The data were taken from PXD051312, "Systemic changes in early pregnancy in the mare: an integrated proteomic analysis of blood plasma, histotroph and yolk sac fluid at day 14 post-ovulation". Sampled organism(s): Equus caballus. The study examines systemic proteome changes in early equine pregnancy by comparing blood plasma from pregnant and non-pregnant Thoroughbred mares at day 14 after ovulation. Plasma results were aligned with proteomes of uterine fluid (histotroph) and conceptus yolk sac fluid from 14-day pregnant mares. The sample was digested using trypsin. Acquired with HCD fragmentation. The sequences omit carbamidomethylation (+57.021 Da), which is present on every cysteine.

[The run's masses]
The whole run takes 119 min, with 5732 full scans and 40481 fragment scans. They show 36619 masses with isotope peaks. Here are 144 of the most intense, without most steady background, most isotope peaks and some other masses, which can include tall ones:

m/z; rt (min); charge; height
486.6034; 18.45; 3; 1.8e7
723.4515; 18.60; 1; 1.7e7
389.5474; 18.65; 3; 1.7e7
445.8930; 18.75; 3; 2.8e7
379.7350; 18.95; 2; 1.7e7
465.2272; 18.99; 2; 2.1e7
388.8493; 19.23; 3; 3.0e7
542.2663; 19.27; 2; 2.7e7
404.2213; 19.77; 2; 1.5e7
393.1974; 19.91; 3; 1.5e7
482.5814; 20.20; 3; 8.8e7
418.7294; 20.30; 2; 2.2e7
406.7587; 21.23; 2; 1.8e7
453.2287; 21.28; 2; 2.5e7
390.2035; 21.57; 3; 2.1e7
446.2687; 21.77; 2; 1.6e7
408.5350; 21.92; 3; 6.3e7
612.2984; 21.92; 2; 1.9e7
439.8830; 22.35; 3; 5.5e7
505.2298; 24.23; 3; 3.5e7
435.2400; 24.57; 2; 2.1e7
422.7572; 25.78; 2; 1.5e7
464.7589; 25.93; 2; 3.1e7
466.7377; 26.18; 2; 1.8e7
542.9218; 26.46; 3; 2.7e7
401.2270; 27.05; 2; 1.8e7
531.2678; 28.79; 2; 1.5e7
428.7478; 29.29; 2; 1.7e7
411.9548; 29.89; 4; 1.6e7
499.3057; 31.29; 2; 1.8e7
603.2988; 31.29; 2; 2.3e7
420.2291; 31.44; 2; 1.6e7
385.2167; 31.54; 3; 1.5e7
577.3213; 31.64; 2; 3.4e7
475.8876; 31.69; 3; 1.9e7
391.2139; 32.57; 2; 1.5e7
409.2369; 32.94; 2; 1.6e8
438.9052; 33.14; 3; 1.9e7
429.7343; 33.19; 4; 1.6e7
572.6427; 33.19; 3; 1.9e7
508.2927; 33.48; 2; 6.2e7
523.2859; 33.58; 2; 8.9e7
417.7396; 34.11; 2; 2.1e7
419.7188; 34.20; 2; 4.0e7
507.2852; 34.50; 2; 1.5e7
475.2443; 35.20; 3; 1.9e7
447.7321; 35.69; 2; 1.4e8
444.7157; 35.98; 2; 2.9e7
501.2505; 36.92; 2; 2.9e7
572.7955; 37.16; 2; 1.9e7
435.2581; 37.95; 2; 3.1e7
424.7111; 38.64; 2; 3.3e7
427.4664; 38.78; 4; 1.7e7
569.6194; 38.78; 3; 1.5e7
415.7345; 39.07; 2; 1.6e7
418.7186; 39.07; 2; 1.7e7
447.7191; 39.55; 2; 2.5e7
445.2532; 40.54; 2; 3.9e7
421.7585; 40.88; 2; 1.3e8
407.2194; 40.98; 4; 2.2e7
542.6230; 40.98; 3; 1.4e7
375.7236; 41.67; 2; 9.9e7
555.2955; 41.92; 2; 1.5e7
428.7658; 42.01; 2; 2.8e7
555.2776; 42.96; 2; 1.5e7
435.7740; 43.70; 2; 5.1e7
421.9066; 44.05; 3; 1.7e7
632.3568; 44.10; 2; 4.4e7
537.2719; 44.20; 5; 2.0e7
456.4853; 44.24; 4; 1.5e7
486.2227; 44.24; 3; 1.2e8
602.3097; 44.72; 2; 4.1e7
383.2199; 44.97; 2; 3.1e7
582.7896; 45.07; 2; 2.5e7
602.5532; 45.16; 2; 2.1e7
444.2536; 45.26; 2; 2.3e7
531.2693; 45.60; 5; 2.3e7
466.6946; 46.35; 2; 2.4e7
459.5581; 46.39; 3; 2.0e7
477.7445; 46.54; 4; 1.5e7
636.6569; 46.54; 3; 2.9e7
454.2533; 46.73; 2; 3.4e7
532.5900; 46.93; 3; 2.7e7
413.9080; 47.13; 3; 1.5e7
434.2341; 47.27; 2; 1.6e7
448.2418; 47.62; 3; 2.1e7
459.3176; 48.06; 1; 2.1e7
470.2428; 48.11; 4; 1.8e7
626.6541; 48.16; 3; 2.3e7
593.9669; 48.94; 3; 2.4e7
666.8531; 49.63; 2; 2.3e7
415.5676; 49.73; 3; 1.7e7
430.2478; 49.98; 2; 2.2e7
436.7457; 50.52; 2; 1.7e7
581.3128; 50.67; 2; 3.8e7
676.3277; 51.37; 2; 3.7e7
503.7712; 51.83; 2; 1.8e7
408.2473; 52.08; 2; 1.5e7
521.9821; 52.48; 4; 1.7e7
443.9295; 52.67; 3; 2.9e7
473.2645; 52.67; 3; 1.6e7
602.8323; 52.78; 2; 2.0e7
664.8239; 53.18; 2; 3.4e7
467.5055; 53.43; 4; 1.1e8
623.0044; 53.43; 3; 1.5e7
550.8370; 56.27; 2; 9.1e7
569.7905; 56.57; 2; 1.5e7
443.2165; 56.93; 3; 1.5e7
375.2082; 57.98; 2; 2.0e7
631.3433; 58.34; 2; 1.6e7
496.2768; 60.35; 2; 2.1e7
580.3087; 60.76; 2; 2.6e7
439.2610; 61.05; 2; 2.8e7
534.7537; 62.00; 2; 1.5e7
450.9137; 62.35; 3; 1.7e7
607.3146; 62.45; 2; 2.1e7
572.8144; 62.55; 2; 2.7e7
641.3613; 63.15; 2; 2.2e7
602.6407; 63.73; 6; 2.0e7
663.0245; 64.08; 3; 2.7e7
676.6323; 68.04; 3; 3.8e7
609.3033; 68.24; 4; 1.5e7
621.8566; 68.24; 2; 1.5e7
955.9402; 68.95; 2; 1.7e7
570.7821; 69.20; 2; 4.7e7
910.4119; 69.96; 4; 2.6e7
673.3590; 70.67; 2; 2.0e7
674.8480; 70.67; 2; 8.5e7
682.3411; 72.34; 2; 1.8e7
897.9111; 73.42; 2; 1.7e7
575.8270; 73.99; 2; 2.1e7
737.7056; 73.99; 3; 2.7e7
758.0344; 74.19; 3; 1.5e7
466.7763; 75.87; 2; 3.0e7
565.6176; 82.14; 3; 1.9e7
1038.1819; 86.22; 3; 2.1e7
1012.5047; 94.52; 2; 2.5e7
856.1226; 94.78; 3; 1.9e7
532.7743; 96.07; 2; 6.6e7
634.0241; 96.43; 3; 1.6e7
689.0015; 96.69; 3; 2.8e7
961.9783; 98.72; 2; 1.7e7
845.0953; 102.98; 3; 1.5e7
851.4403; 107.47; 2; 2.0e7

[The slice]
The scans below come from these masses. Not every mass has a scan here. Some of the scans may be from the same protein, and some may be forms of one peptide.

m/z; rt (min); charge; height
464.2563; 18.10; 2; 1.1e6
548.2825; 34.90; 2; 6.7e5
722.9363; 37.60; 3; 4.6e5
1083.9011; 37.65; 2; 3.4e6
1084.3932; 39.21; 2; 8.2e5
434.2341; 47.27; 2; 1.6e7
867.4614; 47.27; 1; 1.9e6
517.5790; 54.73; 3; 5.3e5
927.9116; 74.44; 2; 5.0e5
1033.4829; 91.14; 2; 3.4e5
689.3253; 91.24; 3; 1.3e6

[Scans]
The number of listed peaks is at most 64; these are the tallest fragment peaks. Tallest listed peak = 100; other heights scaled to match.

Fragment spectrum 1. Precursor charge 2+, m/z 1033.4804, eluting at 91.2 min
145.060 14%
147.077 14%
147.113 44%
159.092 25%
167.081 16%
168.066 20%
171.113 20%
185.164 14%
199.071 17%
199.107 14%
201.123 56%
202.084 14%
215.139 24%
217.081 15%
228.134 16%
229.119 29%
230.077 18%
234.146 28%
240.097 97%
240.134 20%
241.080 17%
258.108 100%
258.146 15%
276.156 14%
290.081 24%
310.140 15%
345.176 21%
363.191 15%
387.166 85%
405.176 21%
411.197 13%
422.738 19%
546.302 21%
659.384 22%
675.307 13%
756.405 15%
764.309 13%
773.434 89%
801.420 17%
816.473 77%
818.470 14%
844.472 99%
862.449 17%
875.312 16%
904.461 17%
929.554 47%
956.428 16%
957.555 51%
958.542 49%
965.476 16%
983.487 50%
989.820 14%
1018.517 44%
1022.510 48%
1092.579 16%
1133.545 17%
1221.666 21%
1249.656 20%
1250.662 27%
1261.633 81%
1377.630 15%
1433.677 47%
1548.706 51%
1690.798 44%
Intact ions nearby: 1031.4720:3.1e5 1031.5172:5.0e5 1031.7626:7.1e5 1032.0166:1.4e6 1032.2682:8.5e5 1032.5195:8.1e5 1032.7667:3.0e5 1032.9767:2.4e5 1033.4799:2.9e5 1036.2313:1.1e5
Peptide matches: {"EQFLDGDGWAERWIESK": "99%"}
From: Calreticulin (A0A9L0RBQ7)
Annotation: {"147.113": "y1", "159.092": "Imm-W", "230.077": "int(GDG)", "234.146": "y2", "240.097": "b2-18", "241.080": "b2-17", "258.108": "b2", "345.176": "y3-18", "363.191": "y3", "387.166": "b3-18", "405.176": "b3", "801.420": "y6-17", "1018.517": "y8", "1261.633": "y10", "1433.677": "y12", "1548.706": "y13"}

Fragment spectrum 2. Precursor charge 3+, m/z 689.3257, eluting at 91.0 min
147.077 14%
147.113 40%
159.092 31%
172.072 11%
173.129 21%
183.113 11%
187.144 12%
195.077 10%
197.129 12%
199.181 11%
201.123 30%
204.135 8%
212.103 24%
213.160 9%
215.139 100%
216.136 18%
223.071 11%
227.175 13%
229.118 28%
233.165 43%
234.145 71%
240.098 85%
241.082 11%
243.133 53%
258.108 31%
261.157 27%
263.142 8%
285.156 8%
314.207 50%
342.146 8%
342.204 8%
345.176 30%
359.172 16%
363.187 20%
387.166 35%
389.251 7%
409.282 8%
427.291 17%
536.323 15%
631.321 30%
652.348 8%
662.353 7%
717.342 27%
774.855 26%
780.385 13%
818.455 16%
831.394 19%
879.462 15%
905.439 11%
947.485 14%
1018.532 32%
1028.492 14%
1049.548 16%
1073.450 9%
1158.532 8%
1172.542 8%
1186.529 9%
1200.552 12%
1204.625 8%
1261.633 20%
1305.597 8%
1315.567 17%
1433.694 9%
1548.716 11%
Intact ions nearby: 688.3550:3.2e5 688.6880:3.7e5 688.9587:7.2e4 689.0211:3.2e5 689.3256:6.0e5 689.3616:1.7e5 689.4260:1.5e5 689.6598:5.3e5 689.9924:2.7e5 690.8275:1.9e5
Same neutral mass as scan 1, at another charge and at about the same time. Recurring here: scan 1's b2, y1, y2, y3, y8, y10, y12 and y13.
Peptide matches: {"EQFLDGDGWAERWIESK": "99%"}
From: Calreticulin (A0A9L0RBQ7)
Annotation: {"147.113": "y1", "159.092": "Imm-W", "201.123": "int(LD-28)", "216.136": "y2-18", "229.118": "int(LD)", "234.145": "y2", "240.098": "b2-18", "241.082": "b2-17", "258.108": "b2", "345.176": "y3-18", "363.187": "y3", "387.166": "b3-18", "631.321": "y10^2", "662.353": "y5", "717.342": "y12^2", "774.855": "y13^2", "818.455": "y6", "831.394": "y14^2", "947.485": "y7", "1018.532": "y8", "1204.625": "y9", "1261.633": "y10", "1433.694": "y12", "1548.716": "y13"}
Further peaks fit a co-eluting peptide: LEVELGNMQGLVEDFKNK [z=3] - b2 243.133, y2 261.157, b3 342.204, y3 389.251, y4 536.323, y6 780.385, y7 879.462

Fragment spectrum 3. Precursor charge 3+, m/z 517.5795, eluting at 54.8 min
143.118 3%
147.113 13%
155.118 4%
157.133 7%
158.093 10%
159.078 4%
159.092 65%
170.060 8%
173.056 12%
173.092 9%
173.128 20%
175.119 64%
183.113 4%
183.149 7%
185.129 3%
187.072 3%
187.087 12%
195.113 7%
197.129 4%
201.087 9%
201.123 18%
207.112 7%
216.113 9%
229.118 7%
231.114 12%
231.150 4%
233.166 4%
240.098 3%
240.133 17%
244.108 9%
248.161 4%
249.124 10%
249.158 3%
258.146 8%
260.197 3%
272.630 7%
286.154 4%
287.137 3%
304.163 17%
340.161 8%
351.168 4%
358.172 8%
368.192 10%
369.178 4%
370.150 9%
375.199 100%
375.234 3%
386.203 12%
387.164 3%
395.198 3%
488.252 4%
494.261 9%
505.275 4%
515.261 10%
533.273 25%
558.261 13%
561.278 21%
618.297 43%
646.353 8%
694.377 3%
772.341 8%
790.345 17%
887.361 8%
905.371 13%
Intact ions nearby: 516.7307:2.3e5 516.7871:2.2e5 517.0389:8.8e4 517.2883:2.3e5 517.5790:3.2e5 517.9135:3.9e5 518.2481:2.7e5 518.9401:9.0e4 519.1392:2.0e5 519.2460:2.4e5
Peptide matches: {"KEQFLDGDGWAER": "99%"}
From: Calreticulin (A0A9L0RBQ7)
Annotation: {"158.093": "y1-17", "159.092": "Imm-W", "173.056": "int(DG)", "173.092": "int(AE-28)", "175.119": "y1", "201.087": "int(AE)", "201.123": "int(LD-28)", "216.113": "int(GW-28)", "229.118": "int(LD)", "240.133": "b2-18", "244.108": "int(GW)", "258.146": "b2", "272.630": "y4-17^2", "286.154": "y2-18", "287.137": "y2-17", "304.163": "y2", "358.172": "y3-17", "368.192": "b3-18", "369.178": "b3-17", "375.199": "y3", "386.203": "b3", "387.164": "y7-17^2", "505.275": "a4", "515.261": "b4-18", "533.273": "b4", "561.278": "y4", "618.297": "y5", "646.353": "b5", "772.341": "y7-18", "790.345": "y7", "887.361": "y8-18", "905.371": "y8"}

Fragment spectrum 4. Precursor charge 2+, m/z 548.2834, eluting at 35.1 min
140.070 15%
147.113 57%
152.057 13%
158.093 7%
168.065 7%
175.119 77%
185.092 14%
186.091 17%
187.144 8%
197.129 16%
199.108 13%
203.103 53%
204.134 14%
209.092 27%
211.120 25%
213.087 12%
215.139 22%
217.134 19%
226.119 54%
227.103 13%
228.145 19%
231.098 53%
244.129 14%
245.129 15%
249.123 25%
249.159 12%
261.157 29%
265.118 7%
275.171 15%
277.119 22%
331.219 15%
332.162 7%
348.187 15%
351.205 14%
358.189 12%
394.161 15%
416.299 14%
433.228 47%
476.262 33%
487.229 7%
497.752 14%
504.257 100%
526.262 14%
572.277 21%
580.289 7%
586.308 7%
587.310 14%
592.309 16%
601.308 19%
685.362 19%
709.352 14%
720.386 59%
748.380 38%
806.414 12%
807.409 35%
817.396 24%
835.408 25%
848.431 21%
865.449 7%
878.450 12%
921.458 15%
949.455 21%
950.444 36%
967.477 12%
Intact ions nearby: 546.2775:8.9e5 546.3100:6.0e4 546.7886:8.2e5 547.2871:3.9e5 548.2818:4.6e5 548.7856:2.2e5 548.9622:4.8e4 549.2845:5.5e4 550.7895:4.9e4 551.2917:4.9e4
Peptide matches: {"ARFEPFSNK": "99%"}
From: Calreticulin (A0A9L0RBQ7)
Annotation: {"147.113": "y1", "211.120": "b2-17", "228.145": "b2", "244.129": "y2-17", "261.157": "y2", "332.162": "int(PFS)", "348.187": "y3", "358.189": "b3-17", "476.262": "a4", "487.229": "b4-17", "504.257": "b4", "592.309": "y5", "601.308": "b5", "720.386": "a6", "748.380": "b6", "807.409": "a7", "817.396": "b7-18", "835.408": "b7", "921.458": "a8", "949.455": "b8"}

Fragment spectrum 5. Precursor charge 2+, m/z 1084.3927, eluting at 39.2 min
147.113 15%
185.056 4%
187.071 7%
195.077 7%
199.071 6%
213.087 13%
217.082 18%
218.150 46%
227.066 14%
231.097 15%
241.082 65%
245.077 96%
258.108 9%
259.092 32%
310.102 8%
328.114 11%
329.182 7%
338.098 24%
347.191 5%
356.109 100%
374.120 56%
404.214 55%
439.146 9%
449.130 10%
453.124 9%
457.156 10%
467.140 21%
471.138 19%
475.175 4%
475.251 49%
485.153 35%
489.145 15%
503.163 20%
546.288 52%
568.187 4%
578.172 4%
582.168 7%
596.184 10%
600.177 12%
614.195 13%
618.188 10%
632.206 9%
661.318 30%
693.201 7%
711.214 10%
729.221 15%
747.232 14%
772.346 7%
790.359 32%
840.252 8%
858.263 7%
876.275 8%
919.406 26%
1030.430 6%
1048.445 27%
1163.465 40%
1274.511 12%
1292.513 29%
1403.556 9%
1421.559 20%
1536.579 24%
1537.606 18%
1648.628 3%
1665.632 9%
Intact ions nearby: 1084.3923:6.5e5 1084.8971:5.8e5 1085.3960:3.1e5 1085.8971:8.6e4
Peptide matches: {"EEDEEDEEDEEEDAAGQ[Deamidated]AK": "99%"}
From: a variant or close relative of Calreticulin (A0A9L0RBQ7)
Annotation: {"147.113": "y1", "187.071": "int(DA)", "217.082": "int(ED-28)", "218.150": "y2", "227.066": "int(ED-18)", "231.097": "a2", "241.082": "b2-18", "245.077": "int(ED)", "258.108": "int(DAA)", "259.092": "b2", "329.182": "y3-18", "347.191": "y3", "356.109": "b3-18", "374.120": "b3", "404.214": "y4", "475.251": "y5", "485.153": "b4-18", "489.145": "int(DEED)", "503.163": "b4", "546.288": "y6", "614.195": "b5-18", "632.206": "b5", "661.318": "y7", "729.221": "b6-18", "747.232": "b6", "772.346": "y8-18", "790.359": "y8", "858.263": "b7-18", "876.275": "b7", "919.406": "y9", "1030.430": "y10-18", "1048.445": "y10", "1163.465": "y11", "1274.511": "y12-18", "1292.513": "y12", "1403.556": "y13-18", "1421.559": "y13", "1536.579": "y14", "1665.632": "y15"}

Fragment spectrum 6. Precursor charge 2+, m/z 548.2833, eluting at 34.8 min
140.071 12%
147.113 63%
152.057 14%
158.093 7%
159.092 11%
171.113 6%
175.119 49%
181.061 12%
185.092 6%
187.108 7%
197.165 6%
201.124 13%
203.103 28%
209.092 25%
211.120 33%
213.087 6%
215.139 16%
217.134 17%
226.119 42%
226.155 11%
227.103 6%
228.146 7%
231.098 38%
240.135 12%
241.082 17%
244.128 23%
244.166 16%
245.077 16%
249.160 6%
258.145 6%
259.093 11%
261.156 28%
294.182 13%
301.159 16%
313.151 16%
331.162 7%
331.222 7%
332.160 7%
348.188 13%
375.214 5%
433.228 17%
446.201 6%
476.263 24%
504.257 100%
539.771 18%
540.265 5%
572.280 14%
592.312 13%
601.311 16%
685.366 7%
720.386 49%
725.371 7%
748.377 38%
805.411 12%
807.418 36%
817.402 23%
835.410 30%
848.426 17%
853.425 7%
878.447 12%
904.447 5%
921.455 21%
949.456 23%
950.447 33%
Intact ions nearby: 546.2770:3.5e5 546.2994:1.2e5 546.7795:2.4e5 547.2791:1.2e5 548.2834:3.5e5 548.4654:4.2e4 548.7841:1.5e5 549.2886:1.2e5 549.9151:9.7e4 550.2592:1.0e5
Same precursor as scan 4 and at about the same time. Recurring here: scan 4's b5, b6, b7, b8, y1, y2, y3 and y5.
Peptide matches: {"ARFEPFSNK": "99%"}
From: Calreticulin (A0A9L0RBQ7)
Annotation: {"147.113": "y1", "211.120": "b2-17", "228.146": "b2", "244.128": "y2-17", "261.156": "y2", "301.159": "b5^2", "331.162": "y3-17", "332.160": "int(PFS)", "348.188": "y3", "375.214": "b3", "446.201": "int(PFSN)", "476.263": "a4", "504.257": "b4", "539.771": "precursor-17^2", "592.312": "y5", "601.311": "b5", "720.386": "a6", "748.377": "b6", "807.418": "a7", "817.402": "b7-18", "835.410": "b7", "921.455": "a8", "949.456": "b8"}

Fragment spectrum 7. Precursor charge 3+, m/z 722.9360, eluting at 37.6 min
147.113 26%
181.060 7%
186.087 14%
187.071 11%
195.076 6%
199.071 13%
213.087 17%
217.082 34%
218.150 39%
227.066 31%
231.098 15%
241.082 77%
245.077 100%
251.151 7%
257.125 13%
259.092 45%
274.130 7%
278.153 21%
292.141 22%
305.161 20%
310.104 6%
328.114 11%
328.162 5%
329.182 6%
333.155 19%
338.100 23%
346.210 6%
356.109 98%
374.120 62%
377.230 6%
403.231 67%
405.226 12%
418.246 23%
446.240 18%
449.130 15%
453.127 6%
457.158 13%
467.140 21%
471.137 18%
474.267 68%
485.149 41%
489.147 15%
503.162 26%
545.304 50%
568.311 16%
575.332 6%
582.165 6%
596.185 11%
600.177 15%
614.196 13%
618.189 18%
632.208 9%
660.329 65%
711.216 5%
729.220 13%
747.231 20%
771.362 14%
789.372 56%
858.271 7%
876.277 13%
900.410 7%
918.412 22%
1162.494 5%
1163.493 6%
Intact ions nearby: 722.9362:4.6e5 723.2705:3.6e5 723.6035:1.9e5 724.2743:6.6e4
Against scan 5, this peptide measures about 0.98 Da lighter. The peaks in common include scan 5's b2, b3, b4, b5, b6, b7, y1 and y2. Moved by the same mass: scan 5's y3 to 346.210, y4 to 403.231, y5 to 474.267, y6 to 545.304, y7 to 660.329.
Peptide matches: {"EEDEEDEEDEEEDAAGQAK": "99%"}
From: a variant or close relative of Calreticulin (A0A9L0RBQ7)
Annotation: {"147.113": "y1", "186.087": "int(GQ)", "187.071": "int(DA)", "217.082": "int(ED-28)", "218.150": "y2", "227.066": "int(ED-18)", "231.098": "a2", "241.082": "b2-18", "245.077": "int(ED)", "257.125": "int(AGQ)", "259.092": "b2", "328.162": "int(AAGQ)", "329.182": "y3-17", "346.210": "y3", "356.109": "b3-18", "374.120": "b3", "403.231": "y4", "474.267": "y5", "485.149": "b4-18", "489.147": "int(DEED)", "503.162": "b4", "545.304": "y6", "614.196": "b5-18", "632.208": "b5", "660.329": "y7", "729.220": "b6-18", "747.231": "b6", "771.362": "y8-18", "789.372": "y8", "858.271": "b7-18", "876.277": "b7", "900.410": "y9-18", "918.412": "y9", "1162.494": "y11", "1163.493": "y11 M+1"}

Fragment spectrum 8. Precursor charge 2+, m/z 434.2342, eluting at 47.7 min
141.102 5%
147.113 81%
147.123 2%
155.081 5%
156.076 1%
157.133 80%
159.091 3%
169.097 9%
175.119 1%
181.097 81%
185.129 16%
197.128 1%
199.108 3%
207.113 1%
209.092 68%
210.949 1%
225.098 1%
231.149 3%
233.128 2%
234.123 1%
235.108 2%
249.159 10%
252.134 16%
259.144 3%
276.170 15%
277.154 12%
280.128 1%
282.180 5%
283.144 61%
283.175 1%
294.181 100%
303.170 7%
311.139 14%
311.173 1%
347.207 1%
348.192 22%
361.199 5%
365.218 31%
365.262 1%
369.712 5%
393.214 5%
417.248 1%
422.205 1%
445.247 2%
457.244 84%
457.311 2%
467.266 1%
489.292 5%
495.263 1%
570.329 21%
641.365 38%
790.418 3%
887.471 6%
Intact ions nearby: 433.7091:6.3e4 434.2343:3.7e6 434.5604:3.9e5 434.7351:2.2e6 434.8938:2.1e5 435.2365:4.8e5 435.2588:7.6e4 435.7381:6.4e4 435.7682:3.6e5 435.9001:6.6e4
Peptide matches: {"EPAIYFK": "99%"}
From: Calreticulin (A0A9L0RBQ7)
Annotation: {"141.102": "int(PA-28)", "147.113": "y1", "157.133": "int(AI-28)", "169.097": "int(PA)", "185.129": "int(AI)", "199.108": "a2", "209.092": "b2-18", "276.170": "y2-18", "277.154": "y2-17", "280.128": "b3-18", "282.180": "int(PAI)", "283.144": "int(YF-28)", "294.181": "y2", "311.139": "int(YF)", "348.192": "int(AIY)", "361.199": "y6-17^2", "369.712": "y6^2", "393.214": "b4-18", "445.247": "int(PAIY)", "457.244": "y3", "495.263": "int(AIYF)", "570.329": "y4", "641.365": "y5"}

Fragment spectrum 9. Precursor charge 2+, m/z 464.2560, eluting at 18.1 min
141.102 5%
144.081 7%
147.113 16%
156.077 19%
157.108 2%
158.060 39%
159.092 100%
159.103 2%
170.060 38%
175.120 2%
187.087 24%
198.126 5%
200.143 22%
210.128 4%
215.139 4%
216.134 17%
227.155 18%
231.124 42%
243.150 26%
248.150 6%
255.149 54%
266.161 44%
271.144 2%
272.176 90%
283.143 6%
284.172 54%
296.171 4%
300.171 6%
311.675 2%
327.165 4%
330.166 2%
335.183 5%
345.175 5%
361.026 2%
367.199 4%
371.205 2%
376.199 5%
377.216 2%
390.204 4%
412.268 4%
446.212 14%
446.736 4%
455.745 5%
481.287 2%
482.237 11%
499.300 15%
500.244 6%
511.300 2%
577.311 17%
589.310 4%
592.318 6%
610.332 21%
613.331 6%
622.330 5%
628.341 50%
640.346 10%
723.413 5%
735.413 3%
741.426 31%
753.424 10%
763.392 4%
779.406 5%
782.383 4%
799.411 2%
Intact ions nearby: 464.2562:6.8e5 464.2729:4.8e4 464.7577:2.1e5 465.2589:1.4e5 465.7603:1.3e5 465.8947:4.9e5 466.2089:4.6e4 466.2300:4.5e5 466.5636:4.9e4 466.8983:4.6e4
Peptide matches: {"WIESKHK": "99%"}
From: Calreticulin (A0A9L0RBQ7)
Annotation: {"147.113": "y1", "159.092": "Imm-W", "198.126": "int(SK-18)", "216.134": "int(SK)", "266.161": "y2-18", "272.176": "a2", "284.172": "y2", "300.171": "b2", "327.165": "int(ESK-18)", "330.166": "int(IES)", "345.175": "int(ESK)", "412.268": "y3", "455.745": "precursor-17^2", "481.287": "y4-18", "482.237": "int(ESKH)", "499.300": "y4", "610.332": "y5-18", "628.341": "y5", "723.413": "y6-18", "741.426": "y6", "763.392": "b6-18"}

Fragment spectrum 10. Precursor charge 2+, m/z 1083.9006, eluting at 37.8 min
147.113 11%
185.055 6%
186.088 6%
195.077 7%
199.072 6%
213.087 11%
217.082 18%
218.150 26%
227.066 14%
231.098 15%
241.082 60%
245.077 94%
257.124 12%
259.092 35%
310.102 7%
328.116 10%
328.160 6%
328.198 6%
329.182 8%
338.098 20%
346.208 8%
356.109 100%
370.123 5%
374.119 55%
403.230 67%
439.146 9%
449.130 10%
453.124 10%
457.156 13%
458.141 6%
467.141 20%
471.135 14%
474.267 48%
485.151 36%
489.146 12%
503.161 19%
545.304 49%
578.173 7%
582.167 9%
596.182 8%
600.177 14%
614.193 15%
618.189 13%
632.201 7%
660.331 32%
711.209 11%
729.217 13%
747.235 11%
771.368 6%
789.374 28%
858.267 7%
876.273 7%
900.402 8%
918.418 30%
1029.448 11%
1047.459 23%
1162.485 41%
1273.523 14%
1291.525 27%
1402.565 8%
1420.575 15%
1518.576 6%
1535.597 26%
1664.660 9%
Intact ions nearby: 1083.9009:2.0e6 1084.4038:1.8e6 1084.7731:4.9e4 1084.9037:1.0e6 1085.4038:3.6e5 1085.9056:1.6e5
Same neutral mass as scan 7, in a different charge state and at about the same time. Recurring here: that scan's y3, y4, y5, y6, y7, y8, y9 and y11.
Peptide matches: {"EEDEEDEEDEEEDAAGQAK": "99%"}
From: a variant or close relative of Calreticulin (A0A9L0RBQ7)
Annotation: {"147.113": "y1", "186.088": "int(GQ)", "217.082": "int(ED-28)", "218.150": "y2", "227.066": "int(ED-18)", "231.098": "a2", "241.082": "b2-18", "245.077": "int(ED)", "257.124": "int(AGQ)", "259.092": "b2", "328.160": "int(AAGQ)", "328.198": "y3-18", "329.182": "y3-17", "346.208": "y3", "356.109": "b3-18", "374.119": "b3", "403.230": "y4", "474.267": "y5", "485.151": "b4-18", "489.146": "int(DEED)", "503.161": "b4", "545.304": "y6", "614.193": "b5-18", "632.201": "b5", "660.331": "y7", "729.217": "b6-18", "747.235": "b6", "771.368": "y8-18", "789.374": "y8", "858.267": "b7-18", "876.273": "b7", "900.402": "y9-18", "918.418": "y9", "1029.448": "y10-18", "1047.459": "y10", "1162.485": "y11", "1273.523": "y12-18", "1291.525": "y12", "1402.565": "y13-18", "1420.575": "y13", "1518.576": "y14-17", "1535.597": "y14"}

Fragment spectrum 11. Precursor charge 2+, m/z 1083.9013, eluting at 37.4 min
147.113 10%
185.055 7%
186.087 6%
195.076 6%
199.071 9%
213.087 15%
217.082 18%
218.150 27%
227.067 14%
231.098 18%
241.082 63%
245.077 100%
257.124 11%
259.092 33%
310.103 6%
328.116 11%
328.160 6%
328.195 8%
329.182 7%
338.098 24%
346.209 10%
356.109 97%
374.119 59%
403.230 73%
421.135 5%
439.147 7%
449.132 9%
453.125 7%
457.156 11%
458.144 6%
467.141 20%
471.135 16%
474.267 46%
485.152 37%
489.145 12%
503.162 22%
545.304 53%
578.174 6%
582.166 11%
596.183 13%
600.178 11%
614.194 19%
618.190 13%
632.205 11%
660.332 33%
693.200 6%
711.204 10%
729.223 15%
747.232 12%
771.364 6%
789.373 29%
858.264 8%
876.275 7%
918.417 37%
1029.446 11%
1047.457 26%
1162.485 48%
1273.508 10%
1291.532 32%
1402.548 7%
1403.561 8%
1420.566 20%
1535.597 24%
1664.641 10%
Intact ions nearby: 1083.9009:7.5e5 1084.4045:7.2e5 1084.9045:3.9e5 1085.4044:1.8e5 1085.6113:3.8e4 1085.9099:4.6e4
Same precursor as scan 10 and at about the same time. Recurring here: that scan's y7, y8, y9, y10, y11, y12, y13 and y14.
Peptide matches: {"EEDEEDEEDEEEDAAGQAK": "99%"}
From: a variant or close relative of Calreticulin (A0A9L0RBQ7)
Annotation: {"147.113": "y1", "186.087": "int(GQ)", "217.082": "int(ED-28)", "218.150": "y2", "227.067": "int(ED-18)", "231.098": "a2", "241.082": "b2-18", "245.077": "int(ED)", "257.124": "int(AGQ)", "259.092": "b2", "328.160": "int(AAGQ)", "329.182": "y3-17", "346.209": "y3", "356.109": "b3-18", "374.119": "b3", "403.230": "y4", "474.267": "y5", "485.152": "b4-18", "489.145": "int(DEED)", "503.162": "b4", "545.304": "y6", "614.194": "b5-18", "632.205": "b5", "660.332": "y7", "729.223": "b6-18", "747.232": "b6", "771.364": "y8-18", "789.373": "y8", "858.264": "b7-18", "876.275": "b7", "918.417": "y9", "1029.446": "y10-18", "1047.457": "y10", "1162.485": "y11", "1273.508": "y12-18", "1291.532": "y12", "1402.548": "y13-18", "1403.561": "y13-18 M+1", "1420.566": "y13", "1535.597": "y14", "1664.641": "y15"}

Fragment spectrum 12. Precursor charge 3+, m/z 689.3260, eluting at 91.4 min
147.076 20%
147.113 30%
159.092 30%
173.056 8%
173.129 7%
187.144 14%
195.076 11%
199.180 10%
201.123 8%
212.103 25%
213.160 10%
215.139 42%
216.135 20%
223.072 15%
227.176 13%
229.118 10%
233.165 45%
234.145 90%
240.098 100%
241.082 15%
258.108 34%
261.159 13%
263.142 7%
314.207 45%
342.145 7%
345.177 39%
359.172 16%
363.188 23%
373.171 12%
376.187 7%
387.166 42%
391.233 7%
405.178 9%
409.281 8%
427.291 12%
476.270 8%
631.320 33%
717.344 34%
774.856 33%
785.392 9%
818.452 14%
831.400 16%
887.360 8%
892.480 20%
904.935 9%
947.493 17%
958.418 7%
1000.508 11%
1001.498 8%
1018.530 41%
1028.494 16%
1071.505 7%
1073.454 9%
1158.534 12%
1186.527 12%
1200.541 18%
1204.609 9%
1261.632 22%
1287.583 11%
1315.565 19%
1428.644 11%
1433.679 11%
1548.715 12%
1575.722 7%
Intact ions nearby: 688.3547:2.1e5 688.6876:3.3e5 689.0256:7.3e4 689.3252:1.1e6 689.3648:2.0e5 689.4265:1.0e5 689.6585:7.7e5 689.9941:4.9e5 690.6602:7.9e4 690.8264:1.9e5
Same precursor as scan 2 and at about the same time. Recurring here: scan 2's y9, y10, y10^2, y12, y12^2, y13, y13^2 and y14^2.
Peptide matches: {"EQFLDGDGWAERWIESK": "99%"}
From: Calreticulin (A0A9L0RBQ7)
Annotation: {"147.113": "y1", "159.092": "Imm-W", "173.056": "int(DG)", "201.123": "int(LD-28)", "216.135": "y2-18", "229.118": "int(LD)", "233.165": "int(FL-28)", "234.145": "y2", "240.098": "b2-18", "241.082": "b2-17", "258.108": "b2", "261.159": "int(FL)", "345.177": "y3-18", "363.188": "y3", "376.187": "int(FLD)", "387.166": "b3-18", "405.178": "b3", "476.270": "y4", "631.320": "y10^2", "717.344": "y12^2", "774.856": "y13^2", "818.452": "y6", "831.400": "y14^2", "904.935": "y15^2", "947.493": "y7", "1001.498": "y8-17", "1018.530": "y8", "1204.609": "y9", "1261.632": "y10", "1433.679": "y12", "1548.715": "y13"}

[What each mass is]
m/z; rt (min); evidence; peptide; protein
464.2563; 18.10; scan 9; WIESKHK; Calreticulin (A0A9L0RBQ7)
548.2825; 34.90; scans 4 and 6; ARFEPFSNK; Calreticulin (A0A9L0RBQ7)
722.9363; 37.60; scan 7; EEDEEDEEDEEEDAAGQAK; a variant or close relative of Calreticulin (A0A9L0RBQ7)
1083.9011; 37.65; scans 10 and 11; EEDEEDEEDEEEDAAGQAK; a variant or close relative of Calreticulin (A0A9L0RBQ7)
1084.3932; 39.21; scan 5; EEDEEDEEDEEEDAAGQ[Deamidated]AK; a variant or close relative of Calreticulin (A0A9L0RBQ7)
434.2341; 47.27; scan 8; EPAIYFK; Calreticulin (A0A9L0RBQ7)
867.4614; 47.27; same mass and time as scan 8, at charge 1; EPAIYFK; Calreticulin (A0A9L0RBQ7)
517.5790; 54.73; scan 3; KEQFLDGDGWAER; Calreticulin (A0A9L0RBQ7)
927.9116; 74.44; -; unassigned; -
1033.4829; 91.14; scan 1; EQFLDGDGWAERWIESK; Calreticulin (A0A9L0RBQ7)
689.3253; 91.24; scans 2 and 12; EQFLDGDGWAERWIESK; Calreticulin (A0A9L0RBQ7)

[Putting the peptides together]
- Scans 1, 2, 3, 4, 5, 6, 7, 8, 9, 10, 11 and 12: 6 peptides of Calreticulin (A0A9L0RBQ7) or of its close relatives.